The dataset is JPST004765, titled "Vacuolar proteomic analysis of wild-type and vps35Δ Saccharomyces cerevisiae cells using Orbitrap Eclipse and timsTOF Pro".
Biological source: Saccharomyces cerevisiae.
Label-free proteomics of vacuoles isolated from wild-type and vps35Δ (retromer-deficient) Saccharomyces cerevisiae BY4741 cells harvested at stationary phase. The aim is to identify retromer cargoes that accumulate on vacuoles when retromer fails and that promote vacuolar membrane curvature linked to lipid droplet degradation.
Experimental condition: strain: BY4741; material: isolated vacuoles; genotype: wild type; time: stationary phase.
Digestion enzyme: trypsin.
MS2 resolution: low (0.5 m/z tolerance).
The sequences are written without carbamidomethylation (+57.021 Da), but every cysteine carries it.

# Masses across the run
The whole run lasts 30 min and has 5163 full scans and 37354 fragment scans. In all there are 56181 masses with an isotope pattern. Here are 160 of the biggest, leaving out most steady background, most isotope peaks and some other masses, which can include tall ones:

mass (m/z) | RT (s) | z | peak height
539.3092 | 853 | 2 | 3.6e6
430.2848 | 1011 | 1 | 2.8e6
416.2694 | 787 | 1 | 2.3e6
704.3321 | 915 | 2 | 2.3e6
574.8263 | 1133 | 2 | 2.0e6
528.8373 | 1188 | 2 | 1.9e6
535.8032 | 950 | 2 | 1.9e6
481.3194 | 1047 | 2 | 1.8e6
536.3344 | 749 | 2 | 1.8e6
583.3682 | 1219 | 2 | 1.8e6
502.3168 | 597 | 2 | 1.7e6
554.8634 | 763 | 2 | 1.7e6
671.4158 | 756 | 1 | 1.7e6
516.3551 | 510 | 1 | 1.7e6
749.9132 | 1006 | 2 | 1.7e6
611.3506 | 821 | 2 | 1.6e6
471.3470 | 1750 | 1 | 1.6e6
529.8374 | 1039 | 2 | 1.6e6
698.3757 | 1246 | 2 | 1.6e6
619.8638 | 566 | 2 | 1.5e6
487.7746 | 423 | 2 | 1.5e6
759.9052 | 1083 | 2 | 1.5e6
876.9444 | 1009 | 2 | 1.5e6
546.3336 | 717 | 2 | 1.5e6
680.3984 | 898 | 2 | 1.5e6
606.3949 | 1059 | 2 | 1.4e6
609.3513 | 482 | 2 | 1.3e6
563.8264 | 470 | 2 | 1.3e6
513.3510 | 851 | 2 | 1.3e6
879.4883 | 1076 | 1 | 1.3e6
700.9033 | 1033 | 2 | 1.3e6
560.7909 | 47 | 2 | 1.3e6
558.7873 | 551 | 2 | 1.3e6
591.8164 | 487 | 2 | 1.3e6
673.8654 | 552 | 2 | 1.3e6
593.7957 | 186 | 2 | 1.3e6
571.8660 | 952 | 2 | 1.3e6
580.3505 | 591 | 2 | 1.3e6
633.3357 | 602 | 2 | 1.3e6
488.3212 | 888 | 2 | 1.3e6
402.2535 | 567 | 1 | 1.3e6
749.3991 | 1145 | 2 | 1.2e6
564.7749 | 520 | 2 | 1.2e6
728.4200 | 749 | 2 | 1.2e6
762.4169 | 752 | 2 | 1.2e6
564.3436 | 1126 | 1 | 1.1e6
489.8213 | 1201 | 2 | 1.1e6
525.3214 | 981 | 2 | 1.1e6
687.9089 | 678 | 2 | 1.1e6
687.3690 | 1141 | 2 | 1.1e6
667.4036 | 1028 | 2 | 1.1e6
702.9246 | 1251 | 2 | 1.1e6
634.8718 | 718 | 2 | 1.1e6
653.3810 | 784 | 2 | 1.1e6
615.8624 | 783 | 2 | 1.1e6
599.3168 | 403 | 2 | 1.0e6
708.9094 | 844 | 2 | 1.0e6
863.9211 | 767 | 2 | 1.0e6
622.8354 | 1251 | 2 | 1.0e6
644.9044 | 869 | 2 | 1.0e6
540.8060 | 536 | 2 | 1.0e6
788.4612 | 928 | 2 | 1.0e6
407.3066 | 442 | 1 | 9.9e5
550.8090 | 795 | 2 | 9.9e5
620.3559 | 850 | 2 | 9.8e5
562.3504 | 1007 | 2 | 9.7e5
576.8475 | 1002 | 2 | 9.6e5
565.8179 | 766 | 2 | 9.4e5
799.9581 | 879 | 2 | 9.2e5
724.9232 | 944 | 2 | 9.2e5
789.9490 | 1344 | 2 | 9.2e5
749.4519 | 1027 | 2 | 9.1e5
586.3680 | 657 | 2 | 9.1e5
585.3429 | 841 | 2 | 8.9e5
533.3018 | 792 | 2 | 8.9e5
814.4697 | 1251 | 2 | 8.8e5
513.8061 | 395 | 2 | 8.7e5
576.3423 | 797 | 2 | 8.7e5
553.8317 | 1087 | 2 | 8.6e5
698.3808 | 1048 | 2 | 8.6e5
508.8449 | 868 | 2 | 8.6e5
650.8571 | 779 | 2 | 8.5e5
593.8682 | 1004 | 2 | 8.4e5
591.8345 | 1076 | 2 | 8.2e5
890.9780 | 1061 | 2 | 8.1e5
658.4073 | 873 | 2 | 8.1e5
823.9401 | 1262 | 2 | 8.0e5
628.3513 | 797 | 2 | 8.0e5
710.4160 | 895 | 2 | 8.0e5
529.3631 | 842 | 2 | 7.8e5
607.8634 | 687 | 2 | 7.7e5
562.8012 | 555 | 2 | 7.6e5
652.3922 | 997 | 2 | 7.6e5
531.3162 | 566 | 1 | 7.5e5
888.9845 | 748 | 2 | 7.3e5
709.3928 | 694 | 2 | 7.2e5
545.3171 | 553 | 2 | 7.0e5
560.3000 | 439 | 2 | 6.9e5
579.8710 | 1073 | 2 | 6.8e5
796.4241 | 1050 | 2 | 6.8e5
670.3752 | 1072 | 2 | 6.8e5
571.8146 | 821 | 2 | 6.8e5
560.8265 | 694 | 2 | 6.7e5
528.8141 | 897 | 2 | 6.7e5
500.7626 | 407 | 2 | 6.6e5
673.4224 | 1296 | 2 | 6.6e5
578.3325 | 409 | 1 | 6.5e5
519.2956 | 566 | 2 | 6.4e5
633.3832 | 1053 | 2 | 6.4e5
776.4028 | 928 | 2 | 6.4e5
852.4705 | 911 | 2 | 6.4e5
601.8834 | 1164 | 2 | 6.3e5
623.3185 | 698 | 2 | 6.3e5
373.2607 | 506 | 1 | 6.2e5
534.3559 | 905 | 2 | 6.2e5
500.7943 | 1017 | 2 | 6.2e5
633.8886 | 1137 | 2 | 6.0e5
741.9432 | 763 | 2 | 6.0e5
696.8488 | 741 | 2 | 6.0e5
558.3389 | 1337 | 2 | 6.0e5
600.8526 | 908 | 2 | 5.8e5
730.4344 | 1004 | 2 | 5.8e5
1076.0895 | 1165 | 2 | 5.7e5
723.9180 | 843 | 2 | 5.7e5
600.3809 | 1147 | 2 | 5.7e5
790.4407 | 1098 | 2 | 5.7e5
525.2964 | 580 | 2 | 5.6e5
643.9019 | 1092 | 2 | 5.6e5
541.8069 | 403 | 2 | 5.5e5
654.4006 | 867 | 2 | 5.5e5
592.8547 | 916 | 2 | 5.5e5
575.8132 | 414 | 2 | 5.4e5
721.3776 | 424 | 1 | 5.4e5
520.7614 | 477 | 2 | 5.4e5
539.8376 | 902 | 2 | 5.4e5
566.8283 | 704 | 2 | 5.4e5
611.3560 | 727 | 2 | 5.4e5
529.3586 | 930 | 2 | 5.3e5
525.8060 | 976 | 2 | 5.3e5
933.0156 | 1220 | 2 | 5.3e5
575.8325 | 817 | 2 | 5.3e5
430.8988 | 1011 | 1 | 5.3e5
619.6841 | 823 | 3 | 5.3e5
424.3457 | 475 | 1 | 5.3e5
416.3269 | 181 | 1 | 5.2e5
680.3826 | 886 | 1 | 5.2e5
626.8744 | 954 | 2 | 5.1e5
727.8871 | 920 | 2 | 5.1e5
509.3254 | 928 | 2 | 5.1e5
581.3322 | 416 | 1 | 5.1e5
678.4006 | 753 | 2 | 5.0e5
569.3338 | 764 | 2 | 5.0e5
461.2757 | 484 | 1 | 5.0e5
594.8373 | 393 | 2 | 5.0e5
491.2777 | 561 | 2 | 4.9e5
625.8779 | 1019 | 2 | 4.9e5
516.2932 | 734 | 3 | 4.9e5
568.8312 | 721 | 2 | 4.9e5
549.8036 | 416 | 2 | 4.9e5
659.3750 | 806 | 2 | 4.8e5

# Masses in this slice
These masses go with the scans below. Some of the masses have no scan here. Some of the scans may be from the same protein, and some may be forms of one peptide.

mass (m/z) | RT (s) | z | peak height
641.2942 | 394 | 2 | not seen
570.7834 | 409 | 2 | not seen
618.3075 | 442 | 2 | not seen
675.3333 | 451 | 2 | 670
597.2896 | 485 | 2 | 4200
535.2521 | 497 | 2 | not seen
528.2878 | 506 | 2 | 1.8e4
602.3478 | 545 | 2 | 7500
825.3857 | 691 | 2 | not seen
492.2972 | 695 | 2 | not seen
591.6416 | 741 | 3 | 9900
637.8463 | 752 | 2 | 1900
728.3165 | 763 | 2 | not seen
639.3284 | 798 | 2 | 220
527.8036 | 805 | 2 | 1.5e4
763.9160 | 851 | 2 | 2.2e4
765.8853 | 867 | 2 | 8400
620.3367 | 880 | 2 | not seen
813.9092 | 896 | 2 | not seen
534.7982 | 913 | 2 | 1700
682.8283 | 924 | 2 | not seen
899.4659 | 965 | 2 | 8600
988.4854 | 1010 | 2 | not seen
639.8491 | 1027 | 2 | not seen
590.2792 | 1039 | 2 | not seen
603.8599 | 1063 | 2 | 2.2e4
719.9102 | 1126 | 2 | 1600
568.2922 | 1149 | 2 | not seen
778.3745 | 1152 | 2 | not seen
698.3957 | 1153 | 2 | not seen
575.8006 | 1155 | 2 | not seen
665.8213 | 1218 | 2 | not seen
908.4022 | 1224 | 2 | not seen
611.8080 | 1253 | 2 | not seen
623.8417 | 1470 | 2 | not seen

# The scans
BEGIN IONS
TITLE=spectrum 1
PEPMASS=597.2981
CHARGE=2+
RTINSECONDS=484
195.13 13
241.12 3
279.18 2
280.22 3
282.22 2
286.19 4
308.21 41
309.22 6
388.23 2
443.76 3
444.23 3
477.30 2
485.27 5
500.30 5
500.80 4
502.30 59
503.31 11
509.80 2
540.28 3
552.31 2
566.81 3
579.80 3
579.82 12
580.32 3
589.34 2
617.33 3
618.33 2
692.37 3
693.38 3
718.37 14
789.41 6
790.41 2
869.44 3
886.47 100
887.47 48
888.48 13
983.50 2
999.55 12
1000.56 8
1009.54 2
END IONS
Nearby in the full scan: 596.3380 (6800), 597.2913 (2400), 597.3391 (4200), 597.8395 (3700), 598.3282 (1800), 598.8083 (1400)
Annotation: {"y4": 502.30, "y5": 617.33, "y6": 718.37, "y8": 886.47, "y8++": 443.76, "y9": 999.55, "y9++": 500.30, "b2": 195.13, "b3": 308.21, "b7": 692.37, "y2-H2O": 286.19, "y4-NH3": 485.27, "y8-NH3": 869.44, "a3": 280.22, "y4 iso1": 503.31, "y8 iso1": 887.47, "y9 iso1": 1000.56}
What it could be:
#1 GHLPATDPTER	near certain, 99%

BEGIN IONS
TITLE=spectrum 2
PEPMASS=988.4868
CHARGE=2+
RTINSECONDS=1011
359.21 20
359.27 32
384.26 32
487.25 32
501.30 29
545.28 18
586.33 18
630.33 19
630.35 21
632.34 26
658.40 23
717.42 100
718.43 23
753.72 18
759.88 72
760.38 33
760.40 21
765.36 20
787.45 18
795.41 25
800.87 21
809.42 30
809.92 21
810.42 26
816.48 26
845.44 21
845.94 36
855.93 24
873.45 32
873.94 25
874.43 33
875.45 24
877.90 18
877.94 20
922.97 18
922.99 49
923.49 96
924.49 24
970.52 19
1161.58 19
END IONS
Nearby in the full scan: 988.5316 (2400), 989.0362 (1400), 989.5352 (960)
Annotation: {"y4": 359.27, "y7": 630.35, "y8": 717.42, "y9": 816.48, "b6": 632.34, "b8": 760.38, "b9": 874.43, "b16++": 759.88, "b17++": 809.42, "b19++": 873.45, "b20++": 922.99, "y8 iso1": 718.43, "b9 iso1": 875.45}
What it could be:
#1 DRGTTTAGNASQVSDGVAGVL	near certain, 99%

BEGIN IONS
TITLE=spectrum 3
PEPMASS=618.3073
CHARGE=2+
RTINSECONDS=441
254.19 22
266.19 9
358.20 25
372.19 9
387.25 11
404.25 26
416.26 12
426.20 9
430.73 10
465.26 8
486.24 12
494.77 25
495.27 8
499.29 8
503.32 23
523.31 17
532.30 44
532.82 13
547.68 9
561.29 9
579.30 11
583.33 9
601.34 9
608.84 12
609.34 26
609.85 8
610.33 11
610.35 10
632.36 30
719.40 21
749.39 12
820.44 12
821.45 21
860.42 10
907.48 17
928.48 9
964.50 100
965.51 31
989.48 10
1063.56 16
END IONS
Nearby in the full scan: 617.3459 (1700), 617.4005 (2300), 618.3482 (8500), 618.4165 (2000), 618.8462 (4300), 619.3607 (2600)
Annotation: {"y3": 404.25, "y4": 503.32, "y5": 632.36, "y6": 719.40, "y7": 820.44, "y8": 907.48, "y9": 964.50, "y10": 1063.56, "y10++": 532.30, "b5": 416.26, "y3-NH3": 387.25, "y4-NH3": 486.24, "b3-H2O": 254.19, "b6-H2O": 499.29, "p-H2O++": 609.34, "y9 iso1": 965.51}
What it could be:
#1 ATVGSTSEVEQK	near certain, 99%

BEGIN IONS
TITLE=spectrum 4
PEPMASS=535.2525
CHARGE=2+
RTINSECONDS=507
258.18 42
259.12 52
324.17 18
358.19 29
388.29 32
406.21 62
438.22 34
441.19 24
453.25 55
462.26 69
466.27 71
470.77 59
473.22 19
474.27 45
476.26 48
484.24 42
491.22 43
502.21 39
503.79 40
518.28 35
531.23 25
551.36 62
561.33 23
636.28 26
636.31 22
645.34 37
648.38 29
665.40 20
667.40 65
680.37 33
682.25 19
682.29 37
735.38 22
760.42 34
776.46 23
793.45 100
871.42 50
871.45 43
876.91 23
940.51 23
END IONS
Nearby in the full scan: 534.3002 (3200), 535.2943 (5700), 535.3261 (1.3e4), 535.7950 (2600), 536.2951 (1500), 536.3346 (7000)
Annotation: {"y3": 388.29, "y4": 551.36, "y5": 665.40, "y6": 793.45, "y7": 940.51, "y7++": 470.77, "b5": 682.29, "y5-NH3": 648.38, "y6-NH3": 776.46, "b2-H2O": 259.12}
What it could be:
#1 EM[Oxidation]QNYLQK	near certain, 99%

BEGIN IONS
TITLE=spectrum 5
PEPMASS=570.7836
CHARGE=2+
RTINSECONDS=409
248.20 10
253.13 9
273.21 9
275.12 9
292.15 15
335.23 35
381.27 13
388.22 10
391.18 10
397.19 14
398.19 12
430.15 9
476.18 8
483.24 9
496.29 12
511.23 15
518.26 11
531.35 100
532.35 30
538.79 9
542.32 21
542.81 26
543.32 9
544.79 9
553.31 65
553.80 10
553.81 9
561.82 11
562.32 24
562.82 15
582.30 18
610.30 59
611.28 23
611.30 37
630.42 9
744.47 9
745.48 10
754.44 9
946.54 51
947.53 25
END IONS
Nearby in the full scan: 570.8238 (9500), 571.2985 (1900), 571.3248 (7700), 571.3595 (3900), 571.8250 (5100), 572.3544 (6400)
Annotation: {"y2": 248.20, "y3": 335.23, "y5": 531.35, "y6": 630.42, "y7": 744.47, "y9": 946.54, "y10++": 542.32, "b4": 397.19, "b5": 511.23, "b6": 610.30, "b3-H2O": 292.15, "a5": 483.24, "a6": 582.30, "p-H2O++": 561.82, "y5 iso1": 532.35, "b6 iso1": 611.28, "y9 iso1": 947.53}
What it could be:
#1 GHDSNVPVSTK	near certain, 99%

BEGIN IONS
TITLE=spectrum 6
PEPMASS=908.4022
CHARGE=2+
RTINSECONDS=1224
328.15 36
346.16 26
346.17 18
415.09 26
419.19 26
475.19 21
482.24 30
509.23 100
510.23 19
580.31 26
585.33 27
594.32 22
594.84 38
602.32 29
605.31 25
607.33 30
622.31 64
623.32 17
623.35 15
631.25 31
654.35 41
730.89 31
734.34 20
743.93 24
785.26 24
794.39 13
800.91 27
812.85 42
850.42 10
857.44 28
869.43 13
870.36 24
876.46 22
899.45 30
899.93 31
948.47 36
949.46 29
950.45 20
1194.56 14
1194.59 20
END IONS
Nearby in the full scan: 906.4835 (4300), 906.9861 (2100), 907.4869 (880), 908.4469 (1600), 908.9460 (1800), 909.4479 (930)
Annotation: {"y7": 948.47, "y9": 1194.59, "y10++": 654.35, "b3": 346.16, "b4": 509.23, "b5": 622.31, "b3-H2O": 328.15, "b7-H2O": 850.42, "a5": 594.32, "p-H2O++": 899.45, "b4 iso1": 510.23, "b5 iso1": 623.32}
What it could be:
#1 DTEYIVM[Oxidation]PFNNDWR	very likely, 90%

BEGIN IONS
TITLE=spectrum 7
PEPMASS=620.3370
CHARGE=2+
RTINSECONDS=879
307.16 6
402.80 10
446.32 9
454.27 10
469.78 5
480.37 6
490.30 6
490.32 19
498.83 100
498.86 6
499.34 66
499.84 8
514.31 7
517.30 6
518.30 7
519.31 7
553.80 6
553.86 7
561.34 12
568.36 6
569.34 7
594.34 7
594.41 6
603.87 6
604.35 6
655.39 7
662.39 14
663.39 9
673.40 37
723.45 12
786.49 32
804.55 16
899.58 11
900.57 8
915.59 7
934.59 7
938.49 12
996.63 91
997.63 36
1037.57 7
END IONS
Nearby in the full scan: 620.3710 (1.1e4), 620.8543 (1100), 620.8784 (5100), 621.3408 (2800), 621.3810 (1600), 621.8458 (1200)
Annotation: {"y3": 307.16, "y5": 517.30, "y6": 673.40, "y7": 786.49, "y8": 899.58, "y9": 996.63, "y9++": 498.83, "b4": 454.27, "b6": 723.45, "y6-H2O": 655.39, "y10-H2O++": 553.86, "b8-H2O": 915.59, "y8 iso1": 900.57, "y9 iso1": 997.63}
What it could be:
#1 DQPLIRPINSS	near certain, 99%

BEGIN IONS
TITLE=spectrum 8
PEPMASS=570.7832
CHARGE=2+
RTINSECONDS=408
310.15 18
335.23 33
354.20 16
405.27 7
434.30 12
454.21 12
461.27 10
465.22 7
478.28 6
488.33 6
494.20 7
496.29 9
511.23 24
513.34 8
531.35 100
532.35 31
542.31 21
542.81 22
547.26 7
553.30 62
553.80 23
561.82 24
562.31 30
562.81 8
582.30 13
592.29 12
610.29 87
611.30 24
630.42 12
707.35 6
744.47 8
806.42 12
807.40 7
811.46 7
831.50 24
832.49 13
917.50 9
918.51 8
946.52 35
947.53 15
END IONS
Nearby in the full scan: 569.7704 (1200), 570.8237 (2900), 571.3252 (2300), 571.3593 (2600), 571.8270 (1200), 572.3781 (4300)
The same precursor as scan 5 and at about the same time. Shared peaks include scan 5's b5, b6, y3, y5, y6, y7, y9 and y10++.
Annotation: {"y3": 335.23, "y4": 434.30, "y5": 531.35, "y6": 630.42, "y7": 744.47, "y8": 831.50, "y9": 946.52, "y10++": 542.31, "b3": 310.15, "b5": 511.23, "b6": 610.29, "b7": 707.35, "b7++": 354.20, "b8": 806.42, "y5-H2O": 513.34, "b5-NH3": 494.20, "b6-H2O": 592.29, "a6": 582.30, "p-H2O++": 561.82, "y5 iso1": 532.35, "b6 iso1": 611.30, "b8 iso1": 807.40, "y8 iso1": 832.49, "y9 iso1": 947.53}
What it could be:
#1 GHDSNVPVSTK	near certain, 99%

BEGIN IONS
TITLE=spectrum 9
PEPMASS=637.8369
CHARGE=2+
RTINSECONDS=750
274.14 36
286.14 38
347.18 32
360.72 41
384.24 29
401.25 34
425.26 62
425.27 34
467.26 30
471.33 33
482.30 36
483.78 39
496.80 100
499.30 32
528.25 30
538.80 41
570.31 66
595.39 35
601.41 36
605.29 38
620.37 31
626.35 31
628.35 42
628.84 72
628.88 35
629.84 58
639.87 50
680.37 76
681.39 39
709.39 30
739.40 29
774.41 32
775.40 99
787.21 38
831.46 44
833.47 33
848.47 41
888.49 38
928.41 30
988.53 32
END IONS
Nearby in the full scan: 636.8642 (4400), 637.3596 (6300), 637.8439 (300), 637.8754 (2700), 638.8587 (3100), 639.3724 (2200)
Annotation: {"y5": 595.39, "b7": 680.37, "b8++": 384.24, "a8": 739.40, "p-H2O++": 628.84, "b7 iso1": 681.39}
What it could be:
#1 HAVSDAVSVVYK	likely, 80%
#2 none of these	long shot, 20%

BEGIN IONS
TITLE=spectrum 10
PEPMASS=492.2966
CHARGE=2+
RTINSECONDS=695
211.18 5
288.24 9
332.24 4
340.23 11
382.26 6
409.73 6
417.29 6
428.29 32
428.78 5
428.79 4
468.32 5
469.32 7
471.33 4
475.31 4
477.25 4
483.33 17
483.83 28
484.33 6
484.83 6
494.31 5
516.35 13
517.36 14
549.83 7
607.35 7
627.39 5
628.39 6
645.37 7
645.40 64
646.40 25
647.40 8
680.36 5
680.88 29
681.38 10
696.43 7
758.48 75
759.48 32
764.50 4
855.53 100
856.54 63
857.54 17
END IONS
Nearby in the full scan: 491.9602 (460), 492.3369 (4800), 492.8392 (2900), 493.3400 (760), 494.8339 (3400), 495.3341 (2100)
Annotation: {"y2": 288.24, "y3": 417.29, "y4": 516.35, "y5": 645.40, "y6": 758.48, "y7": 855.53, "y7++": 428.29, "b4": 468.32, "b6": 696.43, "y5-H2O": 627.39, "y5-NH3": 628.39, "p-H2O++": 483.33, "y5 iso1": 646.40, "y6 iso1": 759.48, "y7 iso1": 856.54}
What it could be:
#1 KPIEVELR	near certain, 99%

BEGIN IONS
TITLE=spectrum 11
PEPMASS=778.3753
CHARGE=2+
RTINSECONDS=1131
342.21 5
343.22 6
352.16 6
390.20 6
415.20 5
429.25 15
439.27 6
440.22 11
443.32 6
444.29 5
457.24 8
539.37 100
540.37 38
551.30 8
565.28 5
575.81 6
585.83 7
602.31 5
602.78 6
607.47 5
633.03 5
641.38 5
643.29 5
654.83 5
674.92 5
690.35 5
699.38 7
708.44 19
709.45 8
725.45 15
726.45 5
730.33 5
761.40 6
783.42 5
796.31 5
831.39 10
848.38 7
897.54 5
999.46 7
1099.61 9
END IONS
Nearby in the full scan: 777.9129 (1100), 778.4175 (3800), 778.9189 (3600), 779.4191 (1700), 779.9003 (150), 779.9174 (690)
Annotation: {"y5": 539.37, "y6": 725.45, "y8": 897.54, "y10": 1099.61, "b5": 457.24, "b8": 730.33, "b9": 831.39, "y6-NH3": 708.44, "b5-H2O": 439.27, "b5-NH3": 440.22, "b7-H2O": 641.38, "b10-H2O": 999.46, "a5": 429.25, "y5 iso1": 540.37, "y6-NH3 iso1": 709.45, "y6 iso1": 726.45}
What it could be:
#1 DGNGLSDATWPPGLR	very likely, 90%

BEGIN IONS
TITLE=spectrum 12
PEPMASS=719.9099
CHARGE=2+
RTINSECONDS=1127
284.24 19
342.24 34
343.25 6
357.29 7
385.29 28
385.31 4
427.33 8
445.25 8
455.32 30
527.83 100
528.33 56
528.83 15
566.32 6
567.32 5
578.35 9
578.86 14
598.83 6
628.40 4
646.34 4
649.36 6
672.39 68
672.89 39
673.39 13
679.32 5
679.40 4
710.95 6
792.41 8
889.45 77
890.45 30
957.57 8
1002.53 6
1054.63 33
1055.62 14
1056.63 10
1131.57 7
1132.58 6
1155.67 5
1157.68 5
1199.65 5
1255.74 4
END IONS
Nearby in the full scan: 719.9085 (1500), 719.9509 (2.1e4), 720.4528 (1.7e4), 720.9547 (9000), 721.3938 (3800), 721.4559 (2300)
Annotation: {"y8": 957.57, "y9": 1054.63, "y9++": 527.83, "y10": 1155.67, "y10++": 578.35, "b3": 284.24, "b4": 385.29, "a4": 357.29, "p-H2O++": 710.95, "y9 iso1": 1055.62}
What it could be:
#1 AIVTPPLEEITQK	very likely, 90%

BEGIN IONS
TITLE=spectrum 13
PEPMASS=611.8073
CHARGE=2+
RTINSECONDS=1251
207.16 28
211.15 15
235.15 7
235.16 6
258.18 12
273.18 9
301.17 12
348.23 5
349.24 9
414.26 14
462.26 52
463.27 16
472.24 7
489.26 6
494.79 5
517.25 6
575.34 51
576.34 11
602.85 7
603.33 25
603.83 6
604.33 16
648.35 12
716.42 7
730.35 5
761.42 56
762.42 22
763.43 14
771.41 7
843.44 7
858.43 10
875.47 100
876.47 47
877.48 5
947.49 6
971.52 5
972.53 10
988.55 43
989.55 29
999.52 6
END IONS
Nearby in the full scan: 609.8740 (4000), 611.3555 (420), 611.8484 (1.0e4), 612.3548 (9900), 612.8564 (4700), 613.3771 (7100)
Annotation: {"y5": 575.34, "y6": 761.42, "y7": 875.47, "y8": 988.55, "y8++": 494.79, "b2": 235.15, "b3": 348.23, "b5": 648.35, "b8": 947.49, "y2-H2O": 258.18, "y7-NH3": 858.43, "y8-NH3": 971.52, "a2": 207.16, "y4 or b4": 462.26, "p-H2O++": 602.85, "y5 iso1": 576.34, "y6 iso1": 762.42, "y7 iso1": 876.47, "y8 iso1": 989.55}
What it could be:
#1 SFINWLGEEK	near certain, 99%

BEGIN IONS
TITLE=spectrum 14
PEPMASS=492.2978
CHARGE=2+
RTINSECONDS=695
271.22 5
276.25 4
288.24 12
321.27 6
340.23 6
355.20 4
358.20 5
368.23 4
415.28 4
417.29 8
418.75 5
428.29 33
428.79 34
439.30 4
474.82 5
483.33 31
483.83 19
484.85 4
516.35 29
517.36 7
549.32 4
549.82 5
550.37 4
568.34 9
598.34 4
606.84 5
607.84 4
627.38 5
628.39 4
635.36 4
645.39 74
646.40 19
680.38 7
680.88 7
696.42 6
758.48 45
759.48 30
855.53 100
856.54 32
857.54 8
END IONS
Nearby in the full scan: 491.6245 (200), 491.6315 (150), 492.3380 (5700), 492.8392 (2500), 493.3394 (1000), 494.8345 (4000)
The same precursor as scan 10 and at about the same time. Recurring here: that scan's b6, y2, y3, y4, y5, y6, y7 and y7++.
Annotation: {"y2": 288.24, "y3": 417.29, "y4": 516.35, "y5": 645.39, "y6": 758.48, "y7": 855.53, "y7++": 428.29, "b6": 696.42, "y2-NH3": 271.22, "y5-H2O": 627.38, "b3-H2O": 321.27, "b5-H2O": 549.32, "p-H2O++": 483.33, "y4 iso1": 517.36, "y5 iso1": 646.40, "y7 iso1": 856.54}
What it could be:
#1 KPIEVELR	near certain, 99%

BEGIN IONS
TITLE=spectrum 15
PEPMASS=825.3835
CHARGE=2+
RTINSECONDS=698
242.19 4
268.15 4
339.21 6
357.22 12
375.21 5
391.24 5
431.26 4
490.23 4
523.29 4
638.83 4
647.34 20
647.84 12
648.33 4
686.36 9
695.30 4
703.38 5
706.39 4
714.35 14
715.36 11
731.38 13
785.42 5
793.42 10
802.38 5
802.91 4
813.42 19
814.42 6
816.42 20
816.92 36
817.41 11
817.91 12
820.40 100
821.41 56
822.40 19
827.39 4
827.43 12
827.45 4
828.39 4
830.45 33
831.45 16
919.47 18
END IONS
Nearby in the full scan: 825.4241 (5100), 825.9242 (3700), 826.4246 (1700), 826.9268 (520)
Annotation: {"y3": 391.24, "y7": 820.40, "y8": 919.47, "y11++": 647.34, "b2": 242.19, "b3": 357.22, "b6": 731.38, "b7": 830.45, "y6-NH3": 706.39, "y7-H2O": 802.38, "b3-H2O": 339.21, "b6-NH3": 714.35, "b7-NH3": 813.42, "a6": 703.38, "p-H2O++": 816.42, "b7-NH3 iso1": 814.42, "y7 iso1": 821.41, "b7 iso1": 831.45}
What it could be:
#1 QIDPNYVPGQM[Oxidation]ESR	very likely, 85%
#2 none of these	long shot, 15%

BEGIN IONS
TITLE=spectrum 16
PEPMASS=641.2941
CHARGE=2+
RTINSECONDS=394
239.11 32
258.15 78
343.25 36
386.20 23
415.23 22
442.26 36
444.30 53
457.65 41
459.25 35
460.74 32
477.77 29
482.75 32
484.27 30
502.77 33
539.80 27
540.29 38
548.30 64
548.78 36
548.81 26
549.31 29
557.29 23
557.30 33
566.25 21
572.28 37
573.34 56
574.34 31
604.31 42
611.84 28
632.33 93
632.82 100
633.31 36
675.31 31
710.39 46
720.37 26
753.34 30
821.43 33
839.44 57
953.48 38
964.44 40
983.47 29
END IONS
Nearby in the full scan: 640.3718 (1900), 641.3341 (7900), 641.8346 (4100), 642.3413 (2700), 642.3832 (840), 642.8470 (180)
Annotation: {"y3": 343.25, "y4": 444.30, "y5": 573.34, "y6": 710.39, "y7": 839.44, "y8": 953.48, "y10++": 548.30, "b3": 258.15, "b6": 572.28, "a5": 415.23, "p-H2O++": 632.33}
What it could be:
#1 GEAANEHETAPR	near certain, 99%

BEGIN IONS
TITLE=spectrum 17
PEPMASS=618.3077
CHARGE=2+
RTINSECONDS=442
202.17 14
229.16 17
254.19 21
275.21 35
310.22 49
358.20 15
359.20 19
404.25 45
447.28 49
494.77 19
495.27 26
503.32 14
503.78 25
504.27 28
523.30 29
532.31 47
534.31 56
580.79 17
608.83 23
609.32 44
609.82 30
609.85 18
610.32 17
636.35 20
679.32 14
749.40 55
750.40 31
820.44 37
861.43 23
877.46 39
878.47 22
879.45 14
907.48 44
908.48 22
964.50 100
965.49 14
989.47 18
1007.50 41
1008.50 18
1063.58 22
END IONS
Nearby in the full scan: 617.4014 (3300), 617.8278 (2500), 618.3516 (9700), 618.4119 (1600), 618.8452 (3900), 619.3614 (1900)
The same precursor as scan 3 and at about the same time. The peaks in common include scan 3's y3, y4, y7, y8, y9, y10 and y10++.
Annotation: {"y2": 275.21, "y3": 404.25, "y4": 503.32, "y7": 820.44, "y8": 907.48, "y9": 964.50, "y10": 1063.58, "y10++": 532.31, "y10-H2O++": 523.30, "b3-H2O": 254.19, "p-H2O++": 609.32, "y8 iso1": 908.48, "y9 iso1": 965.49}
What it could be:
#1 ATVGSTSEVEQK	near certain, 99%

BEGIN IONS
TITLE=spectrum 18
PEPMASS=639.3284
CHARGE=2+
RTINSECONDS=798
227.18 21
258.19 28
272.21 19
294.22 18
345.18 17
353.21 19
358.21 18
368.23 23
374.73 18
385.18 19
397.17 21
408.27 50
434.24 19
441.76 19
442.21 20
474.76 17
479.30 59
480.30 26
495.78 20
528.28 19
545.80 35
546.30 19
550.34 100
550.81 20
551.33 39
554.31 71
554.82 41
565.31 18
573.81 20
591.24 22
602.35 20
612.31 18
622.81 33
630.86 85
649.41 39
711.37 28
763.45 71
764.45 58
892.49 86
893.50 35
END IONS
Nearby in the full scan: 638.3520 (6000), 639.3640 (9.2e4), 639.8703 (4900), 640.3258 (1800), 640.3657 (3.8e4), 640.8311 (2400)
Annotation: {"y2": 294.22, "y3": 408.27, "y4": 479.30, "y5": 550.34, "y6": 649.41, "y7": 763.45, "y8": 892.49, "y10++": 554.31, "b3": 272.21, "b4-H2O": 368.23, "b6-NH3": 612.31, "b7-NH3": 711.37, "a4": 358.21, "y4 iso1": 480.30, "y8 iso1": 893.50}
What it could be:
#1 GITNENVAANFK	near certain, 99%

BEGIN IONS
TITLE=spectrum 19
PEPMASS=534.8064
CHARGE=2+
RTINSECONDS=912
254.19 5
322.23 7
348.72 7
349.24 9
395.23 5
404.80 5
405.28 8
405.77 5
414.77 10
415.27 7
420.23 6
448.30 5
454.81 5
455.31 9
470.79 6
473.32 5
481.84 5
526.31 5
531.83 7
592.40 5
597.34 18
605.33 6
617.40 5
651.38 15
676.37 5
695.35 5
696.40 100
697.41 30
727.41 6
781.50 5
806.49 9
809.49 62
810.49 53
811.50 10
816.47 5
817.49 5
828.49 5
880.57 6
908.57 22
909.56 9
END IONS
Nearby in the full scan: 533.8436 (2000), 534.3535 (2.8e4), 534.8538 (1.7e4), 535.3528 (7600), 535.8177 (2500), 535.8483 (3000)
Annotation: {"b2": 254.19, "b5": 597.34, "b6": 696.40, "b7": 809.49, "b8": 908.57, "a7": 781.50, "a8": 880.57, "b6 iso1": 697.41, "b8 iso1": 909.56}
What it could be:
#1 RPEDVVIVAA	very likely, 95%

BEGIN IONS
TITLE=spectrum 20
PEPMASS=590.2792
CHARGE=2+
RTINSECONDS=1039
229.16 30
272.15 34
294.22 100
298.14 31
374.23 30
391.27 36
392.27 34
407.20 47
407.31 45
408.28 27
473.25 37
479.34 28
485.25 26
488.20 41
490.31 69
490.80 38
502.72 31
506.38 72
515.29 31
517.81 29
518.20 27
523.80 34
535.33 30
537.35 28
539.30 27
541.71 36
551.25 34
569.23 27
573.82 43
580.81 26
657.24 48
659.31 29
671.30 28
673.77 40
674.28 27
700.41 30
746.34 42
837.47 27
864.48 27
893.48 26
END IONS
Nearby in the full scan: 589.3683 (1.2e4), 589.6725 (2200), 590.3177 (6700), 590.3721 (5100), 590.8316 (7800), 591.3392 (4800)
Annotation: {"y2": 294.22, "y3": 407.20, "y4": 506.38, "y7": 864.48, "b6": 674.28, "b3-H2O": 298.14}
What it could be:
#1 DAEDNEVIKF	toss-up, 60%
#2 none of these	toss-up, 40%

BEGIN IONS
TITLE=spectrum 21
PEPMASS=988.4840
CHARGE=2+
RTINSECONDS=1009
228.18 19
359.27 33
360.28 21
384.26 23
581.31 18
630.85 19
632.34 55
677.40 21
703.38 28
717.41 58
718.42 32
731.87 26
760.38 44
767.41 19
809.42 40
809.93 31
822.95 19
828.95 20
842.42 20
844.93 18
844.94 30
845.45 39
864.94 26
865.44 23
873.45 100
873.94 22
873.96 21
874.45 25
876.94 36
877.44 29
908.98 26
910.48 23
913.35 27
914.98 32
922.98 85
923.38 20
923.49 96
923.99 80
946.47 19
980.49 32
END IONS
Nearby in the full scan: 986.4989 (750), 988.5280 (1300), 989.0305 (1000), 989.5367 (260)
The same precursor as scan 2 and at about the same time. Shared peaks include that scan's b6, b8, b9, b17++, b19++, b20++, y4 and y8.
Annotation: {"y4": 359.27, "y8": 717.41, "b6": 632.34, "b7": 703.38, "b8": 760.38, "b9": 874.45, "b17++": 809.42, "b18++": 844.94, "b19++": 873.45, "b20++": 922.98, "y8 iso1": 718.42}
What it could be:
#1 DRGTTTAGNASQVSDGVAGVL	very likely, 90%

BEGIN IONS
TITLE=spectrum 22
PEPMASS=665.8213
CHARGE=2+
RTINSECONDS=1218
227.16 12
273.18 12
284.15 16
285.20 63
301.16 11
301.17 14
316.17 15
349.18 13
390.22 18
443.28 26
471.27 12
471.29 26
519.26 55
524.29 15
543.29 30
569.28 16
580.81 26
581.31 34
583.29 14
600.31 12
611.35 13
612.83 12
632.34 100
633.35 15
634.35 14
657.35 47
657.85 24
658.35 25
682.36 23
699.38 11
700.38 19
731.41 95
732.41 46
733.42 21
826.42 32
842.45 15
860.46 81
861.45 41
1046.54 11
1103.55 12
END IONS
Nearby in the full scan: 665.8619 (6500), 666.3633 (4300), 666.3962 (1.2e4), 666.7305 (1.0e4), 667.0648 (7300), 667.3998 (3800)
Annotation: {"y2": 227.16, "y3": 390.22, "y4": 519.26, "y5": 632.34, "y6": 731.41, "y7": 860.46, "y8": 1046.54, "y9++": 580.81, "b3": 285.20, "b4": 471.29, "b5": 600.31, "b6": 699.38, "y7-H2O": 842.45, "b5-NH3": 583.29, "b6-NH3": 682.36, "a4": 443.28, "y5 iso1": 633.35, "y6 iso1": 732.41, "y7 iso1": 861.45}
What it could be:
#1 GLNWEVIEYHA	near certain, 99%

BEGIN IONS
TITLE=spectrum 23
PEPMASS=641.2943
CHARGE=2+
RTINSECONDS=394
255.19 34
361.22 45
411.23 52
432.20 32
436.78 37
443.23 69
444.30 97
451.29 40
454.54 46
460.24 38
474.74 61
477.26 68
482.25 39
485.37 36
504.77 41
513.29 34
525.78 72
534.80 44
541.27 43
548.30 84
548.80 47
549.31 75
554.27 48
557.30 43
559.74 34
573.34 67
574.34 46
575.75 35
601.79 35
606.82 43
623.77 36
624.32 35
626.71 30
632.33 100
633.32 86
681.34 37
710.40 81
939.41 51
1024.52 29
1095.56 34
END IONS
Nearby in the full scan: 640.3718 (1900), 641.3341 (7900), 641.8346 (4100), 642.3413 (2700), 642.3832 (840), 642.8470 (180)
Same precursor as scan 16 and at about the same time. Shared peaks include scan 16's y4, y5, y6 and y10++.
Annotation: {"y4": 444.30, "y5": 573.34, "y6": 710.40, "y8++": 477.26, "y9": 1024.52, "y10": 1095.56, "y10++": 548.30, "b5": 443.23, "b9": 939.41, "b6-H2O or b11++": 554.27, "p-H2O++": 632.33}
What it could be:
#1 GEAANEHETAPR	near certain, 99%

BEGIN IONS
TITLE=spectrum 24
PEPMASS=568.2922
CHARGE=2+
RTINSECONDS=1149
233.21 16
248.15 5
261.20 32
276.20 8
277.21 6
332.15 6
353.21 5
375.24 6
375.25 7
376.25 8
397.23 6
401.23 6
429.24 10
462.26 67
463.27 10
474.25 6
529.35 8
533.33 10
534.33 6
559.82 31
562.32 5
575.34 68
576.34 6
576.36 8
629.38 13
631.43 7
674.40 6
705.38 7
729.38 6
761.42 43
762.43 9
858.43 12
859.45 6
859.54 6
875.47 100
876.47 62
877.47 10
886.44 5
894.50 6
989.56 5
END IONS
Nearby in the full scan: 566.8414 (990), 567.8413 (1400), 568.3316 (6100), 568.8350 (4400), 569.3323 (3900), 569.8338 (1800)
Relative to scan 13, this peptide measures about 87.03 Da lighter. Shared peaks include that scan's y5, y6 and y7. Shifted by that mass: scan 13's b3 to 261.20 (b2 here).
Annotation: {"y2": 276.20, "y4": 462.26, "y5": 575.34, "y6": 761.42, "y7": 875.47, "b2": 261.20, "b3": 375.25, "b5": 674.40, "b8": 989.56, "y7-NH3": 858.43, "y7-H2O++": 429.24, "a2": 233.21, "a4": 533.33, "y4 iso1": 463.27, "y5 iso1": 576.34, "y6 iso1": 762.43, "y7-NH3 iso1": 859.45, "y7 iso1": 876.47}
What it could be:
#1 FINWLGEEK	near certain, 99%

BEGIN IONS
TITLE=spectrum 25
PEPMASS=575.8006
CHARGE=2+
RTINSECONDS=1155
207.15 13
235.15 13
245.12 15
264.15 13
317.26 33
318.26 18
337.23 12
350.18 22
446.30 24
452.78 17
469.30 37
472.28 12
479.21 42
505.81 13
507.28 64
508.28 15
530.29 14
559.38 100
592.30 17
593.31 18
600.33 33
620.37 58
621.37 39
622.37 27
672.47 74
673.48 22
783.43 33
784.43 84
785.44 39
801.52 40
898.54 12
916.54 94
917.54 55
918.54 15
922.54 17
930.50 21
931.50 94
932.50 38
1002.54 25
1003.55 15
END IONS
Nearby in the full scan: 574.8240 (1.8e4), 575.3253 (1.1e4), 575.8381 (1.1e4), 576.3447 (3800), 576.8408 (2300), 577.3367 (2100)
Annotation: {"y3": 317.26, "y4": 446.30, "y5": 559.38, "y6": 672.47, "y7": 801.52, "y8": 916.54, "b2": 235.15, "b3": 350.18, "b4": 479.21, "b5": 592.30, "y8-H2O": 898.54, "a2": 207.15, "y6 iso1": 673.48, "y8 iso1": 917.54}
What it could be:
#1 SFDEIIEIGK	near certain, 99%

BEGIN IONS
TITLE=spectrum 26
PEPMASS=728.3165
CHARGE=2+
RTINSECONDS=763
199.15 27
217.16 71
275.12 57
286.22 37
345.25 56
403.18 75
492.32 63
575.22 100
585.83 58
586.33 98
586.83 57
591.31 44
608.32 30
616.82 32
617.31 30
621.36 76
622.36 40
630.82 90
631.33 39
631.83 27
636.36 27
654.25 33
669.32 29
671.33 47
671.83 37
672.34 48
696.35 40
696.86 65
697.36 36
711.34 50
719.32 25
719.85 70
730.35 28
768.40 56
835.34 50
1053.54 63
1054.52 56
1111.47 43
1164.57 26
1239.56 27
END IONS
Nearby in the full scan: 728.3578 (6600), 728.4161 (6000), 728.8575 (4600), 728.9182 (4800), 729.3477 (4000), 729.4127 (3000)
Annotation: {"y2": 217.16, "y3": 345.25, "y4": 492.32, "y5": 621.36, "y6": 768.40, "y9": 1053.54, "y10++": 591.31, "b2": 275.12, "b3": 403.18, "b5": 575.22, "b7": 835.34, "b9": 1111.47, "b10": 1239.56, "y2-H2O": 199.15, "y10-NH3": 1164.57, "y11++ or b6-NH3": 671.33, "p-H2O++": 719.32, "y5 iso1": 622.36}
What it could be:
#1 NCQGDLM[Oxidation]EFKPT	near certain, 99%

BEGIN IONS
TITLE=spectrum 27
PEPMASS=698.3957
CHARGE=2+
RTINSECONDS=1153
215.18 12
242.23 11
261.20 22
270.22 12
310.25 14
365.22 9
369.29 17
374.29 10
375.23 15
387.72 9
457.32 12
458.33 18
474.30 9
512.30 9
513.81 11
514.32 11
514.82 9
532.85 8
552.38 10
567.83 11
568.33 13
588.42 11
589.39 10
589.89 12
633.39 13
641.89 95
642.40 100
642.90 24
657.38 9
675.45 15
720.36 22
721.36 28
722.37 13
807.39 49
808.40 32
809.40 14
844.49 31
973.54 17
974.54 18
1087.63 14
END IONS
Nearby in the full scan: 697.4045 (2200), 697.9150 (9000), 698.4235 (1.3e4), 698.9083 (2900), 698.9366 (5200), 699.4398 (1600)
Annotation: none
What it could be: no reliable match

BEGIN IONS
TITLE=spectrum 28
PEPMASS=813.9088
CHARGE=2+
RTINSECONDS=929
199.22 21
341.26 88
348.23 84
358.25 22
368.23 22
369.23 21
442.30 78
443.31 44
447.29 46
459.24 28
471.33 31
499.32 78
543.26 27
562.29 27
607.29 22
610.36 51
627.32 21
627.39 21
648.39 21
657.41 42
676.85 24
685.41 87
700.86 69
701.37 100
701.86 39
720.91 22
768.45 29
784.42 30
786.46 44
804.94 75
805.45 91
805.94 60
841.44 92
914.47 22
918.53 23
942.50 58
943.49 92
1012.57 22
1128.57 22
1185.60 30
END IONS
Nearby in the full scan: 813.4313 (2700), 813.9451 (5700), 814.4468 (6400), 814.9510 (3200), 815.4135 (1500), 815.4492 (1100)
Annotation: {"y4": 348.23, "y5": 447.29, "y6": 610.36, "y8": 784.42, "y9": 841.44, "y10": 942.50, "y11": 1128.57, "y12": 1185.60, "y14++": 700.86, "b3": 341.26, "b4": 442.30, "b5": 499.32, "b6": 685.41, "b7": 786.46, "b7-H2O": 768.45, "a2": 199.22, "a5": 471.33, "a6": 657.41, "p-H2O++": 804.94}
What it could be:
#1 LINTGWTGSSYVSGGK	near certain, 99%

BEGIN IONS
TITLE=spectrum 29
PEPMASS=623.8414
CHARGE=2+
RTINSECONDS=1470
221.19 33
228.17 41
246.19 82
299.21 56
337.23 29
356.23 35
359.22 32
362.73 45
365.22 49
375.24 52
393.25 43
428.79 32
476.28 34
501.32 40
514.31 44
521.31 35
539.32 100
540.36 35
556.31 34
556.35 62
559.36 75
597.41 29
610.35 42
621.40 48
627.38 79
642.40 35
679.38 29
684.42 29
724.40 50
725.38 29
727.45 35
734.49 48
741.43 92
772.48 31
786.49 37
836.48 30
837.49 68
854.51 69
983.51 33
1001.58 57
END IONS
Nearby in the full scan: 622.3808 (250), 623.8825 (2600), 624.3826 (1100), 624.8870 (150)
Annotation: {"y2": 246.19, "y3": 393.25, "b3": 228.17, "b6": 556.35, "b7": 627.38, "b8": 741.43, "b9": 854.51, "b10": 1001.58, "y3-H2O": 375.24, "b9-H2O": 836.48}
What it could be:
#1 GAVTNLANLFVQ	near certain, 99%

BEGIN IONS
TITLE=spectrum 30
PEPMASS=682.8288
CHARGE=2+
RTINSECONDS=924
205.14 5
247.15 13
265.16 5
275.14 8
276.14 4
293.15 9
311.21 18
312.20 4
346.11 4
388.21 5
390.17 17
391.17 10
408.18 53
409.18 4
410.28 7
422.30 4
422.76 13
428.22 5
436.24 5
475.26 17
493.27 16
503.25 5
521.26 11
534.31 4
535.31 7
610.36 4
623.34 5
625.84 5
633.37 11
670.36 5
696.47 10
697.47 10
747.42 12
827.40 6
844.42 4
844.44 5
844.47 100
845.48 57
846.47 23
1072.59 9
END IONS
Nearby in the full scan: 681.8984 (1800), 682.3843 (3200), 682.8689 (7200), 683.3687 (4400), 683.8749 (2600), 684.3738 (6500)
Annotation: {"y4": 534.31, "y5": 633.37, "y6": 747.42, "y7": 844.47, "y7++": 422.76, "y9": 1072.59, "b2": 293.15, "b3": 408.18, "b4": 521.26, "y7-NH3": 827.40, "b2-H2O": 275.14, "b3-H2O": 390.17, "b4-H2O": 503.25, "a2": 265.16, "a4": 493.27, "b3 iso1": 409.18, "y7 iso1": 845.48}
What it could be:
#1 EYDIPNVVQCK	near certain, 99%

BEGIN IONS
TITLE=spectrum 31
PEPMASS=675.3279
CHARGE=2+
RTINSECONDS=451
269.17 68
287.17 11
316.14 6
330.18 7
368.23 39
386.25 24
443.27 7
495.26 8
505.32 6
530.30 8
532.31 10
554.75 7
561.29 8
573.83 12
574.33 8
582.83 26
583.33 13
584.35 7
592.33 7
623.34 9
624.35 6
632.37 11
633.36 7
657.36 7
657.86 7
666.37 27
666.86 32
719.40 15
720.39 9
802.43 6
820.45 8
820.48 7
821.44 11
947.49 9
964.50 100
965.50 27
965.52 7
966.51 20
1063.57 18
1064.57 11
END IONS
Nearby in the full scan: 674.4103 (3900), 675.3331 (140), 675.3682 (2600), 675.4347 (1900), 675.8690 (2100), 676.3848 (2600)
Compared with scan 17, this peptide measures about 114.04 Da heavier. Shared peaks include scan 17's y7, y9, y10 and y10++.
Annotation: {"y5": 632.37, "y6": 719.40, "y7": 820.45, "y9": 964.50, "y10": 1063.57, "y10++": 532.31, "y11++": 582.83, "b3": 287.17, "b4": 386.25, "b5": 443.27, "b6": 530.30, "y7-H2O": 802.43, "y9-NH3": 947.49, "y11-H2O++": 573.83, "b3-H2O": 269.17, "b4-H2O": 368.23, "p-H2O++": 666.37, "y6 iso1": 720.39, "y9 iso1": 965.50, "y10 iso1": 1064.57}
What it could be:
#1 NATVGSTSEVEQK	near certain, 99%

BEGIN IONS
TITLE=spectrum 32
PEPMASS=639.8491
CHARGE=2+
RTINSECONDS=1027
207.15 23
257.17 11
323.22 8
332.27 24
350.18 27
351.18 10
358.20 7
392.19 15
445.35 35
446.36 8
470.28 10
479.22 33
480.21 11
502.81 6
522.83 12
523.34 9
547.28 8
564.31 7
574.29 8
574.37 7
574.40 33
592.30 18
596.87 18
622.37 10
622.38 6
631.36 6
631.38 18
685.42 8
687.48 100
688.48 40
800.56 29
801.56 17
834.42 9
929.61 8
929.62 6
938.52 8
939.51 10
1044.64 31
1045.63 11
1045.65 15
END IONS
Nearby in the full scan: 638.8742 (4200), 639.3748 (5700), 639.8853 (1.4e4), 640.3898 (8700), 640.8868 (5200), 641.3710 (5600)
Against scan 25, the neutral mass is about 128.10 Da heavier. Recurring here: scan 25's b3, b4 and b5. Shifted by that mass: scan 25's y3 to 445.35 (y4 here), y4 to 574.40 (y5 here), y5 to 687.48 (y6 here), y6 to 800.56 (y7 here), y7 to 929.61 (y8 here).
Annotation: {"y3": 332.27, "y4": 445.35, "y5": 574.40, "y6": 687.48, "y7": 800.56, "y8": 929.61, "y9": 1044.64, "y9++": 522.83, "b3": 350.18, "b4": 479.22, "b5": 592.30, "b7": 834.42, "y2-H2O": 257.17, "a2": 207.15, "a5": 564.31, "b3 iso1": 351.18, "y4 iso1": 446.36, "b4 iso1": 480.21, "y6 iso1": 688.48, "y7 iso1": 801.56, "y9 iso1": 1045.63}
What it could be:
#1 SFDEIIEIGKK	near certain, 99%

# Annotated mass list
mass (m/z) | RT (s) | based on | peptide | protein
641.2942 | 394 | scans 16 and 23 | GEAANEHETAPR | FAA4
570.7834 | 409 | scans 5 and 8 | GHDSNVPVSTK | YHR202W
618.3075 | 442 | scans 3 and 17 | ATVGSTSEVEQK | PCK1
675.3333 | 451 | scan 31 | NATVGSTSEVEQK | PCK1
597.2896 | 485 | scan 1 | GHLPATDPTER | YHR202W
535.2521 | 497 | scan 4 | EM[Oxidation]QNYLQK | CDC39
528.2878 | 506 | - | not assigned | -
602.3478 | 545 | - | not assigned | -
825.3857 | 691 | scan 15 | QIDPNYVPGQM[Oxidation]ESR | ADE16
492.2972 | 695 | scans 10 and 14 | KPIEVELR | ERV25
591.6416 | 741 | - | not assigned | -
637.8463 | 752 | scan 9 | HAVSDAVSVVYK (uncertain) | CDC39, if the peptide is right
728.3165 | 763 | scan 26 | NCQGDLM[Oxidation]EFKPT | FAA4
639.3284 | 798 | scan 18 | GITNENVAANFK | POT1
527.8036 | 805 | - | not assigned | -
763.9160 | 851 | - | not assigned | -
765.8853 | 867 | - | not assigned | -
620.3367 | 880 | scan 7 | DQPLIRPINSS | FAA4
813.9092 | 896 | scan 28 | LINTGWTGSSYVSGGK | PCK1
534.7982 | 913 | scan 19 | RPEDVVIVAA | POT1
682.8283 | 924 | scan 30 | EYDIPNVVQCK | YHR202W
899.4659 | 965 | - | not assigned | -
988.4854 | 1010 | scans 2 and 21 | DRGTTTAGNASQVSDGVAGVL | POT1
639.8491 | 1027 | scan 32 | SFDEIIEIGKK | FAA4
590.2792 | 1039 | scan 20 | DAEDNEVIKF (uncertain) | SUP45, if the peptide is right
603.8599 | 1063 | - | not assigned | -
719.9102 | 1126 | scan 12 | AIVTPPLEEITQK | YHR202W
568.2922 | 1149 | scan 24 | FINWLGEEK | SEC53
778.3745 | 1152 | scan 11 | DGNGLSDATWPPGLR | YHR202W
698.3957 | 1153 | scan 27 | not assigned | -
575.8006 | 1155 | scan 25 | SFDEIIEIGK | FAA4
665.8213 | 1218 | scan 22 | GLNWEVIEYHA | HRI1
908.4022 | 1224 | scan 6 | DTEYIVM[Oxidation]PFNNDWR | YHR202W
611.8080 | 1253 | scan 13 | SFINWLGEEK | SEC53
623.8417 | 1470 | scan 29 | GAVTNLANLFVQ | PCK1

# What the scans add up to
- Scans 1, 5, 6, 8, 11, 12 and 30: 6 peptides of Uncharacterized protein YHR202W (YHR202W, P38887). These scans cover residues 100-114, 206-218, 240-250, 337-347, 434-447 and 522-532 of its 602 residues.
- Scans 2, 18, 19 and 21: 3 peptides of 3-ketoacyl-CoA thiolase, peroxisomal (POT1, P27796). These scans cover residues 32-41, 187-198 and 264-284 of its 417 residues.
- Scans 3, 17, 28, 29 and 31: 4 peptides of Phosphoenolpyruvate carboxykinase (ATP) (PCK1, P10963). These scans cover residues 7-19, 441-456 and 517-528 of its 549 residues.
- Scans 7, 16, 23, 25, 26 and 32: 5 peptides of Long-chain-fatty-acid--CoA ligase 4 (FAA4, P47912). These scans cover residues 10-21, 28-38, 239-249 and 348-359 of its 694 residues.
- Scans 13 and 24: 2 peptides of Phosphomannomutase (SEC53, P07283). These scans cover residues 93-102 of its 254 residues.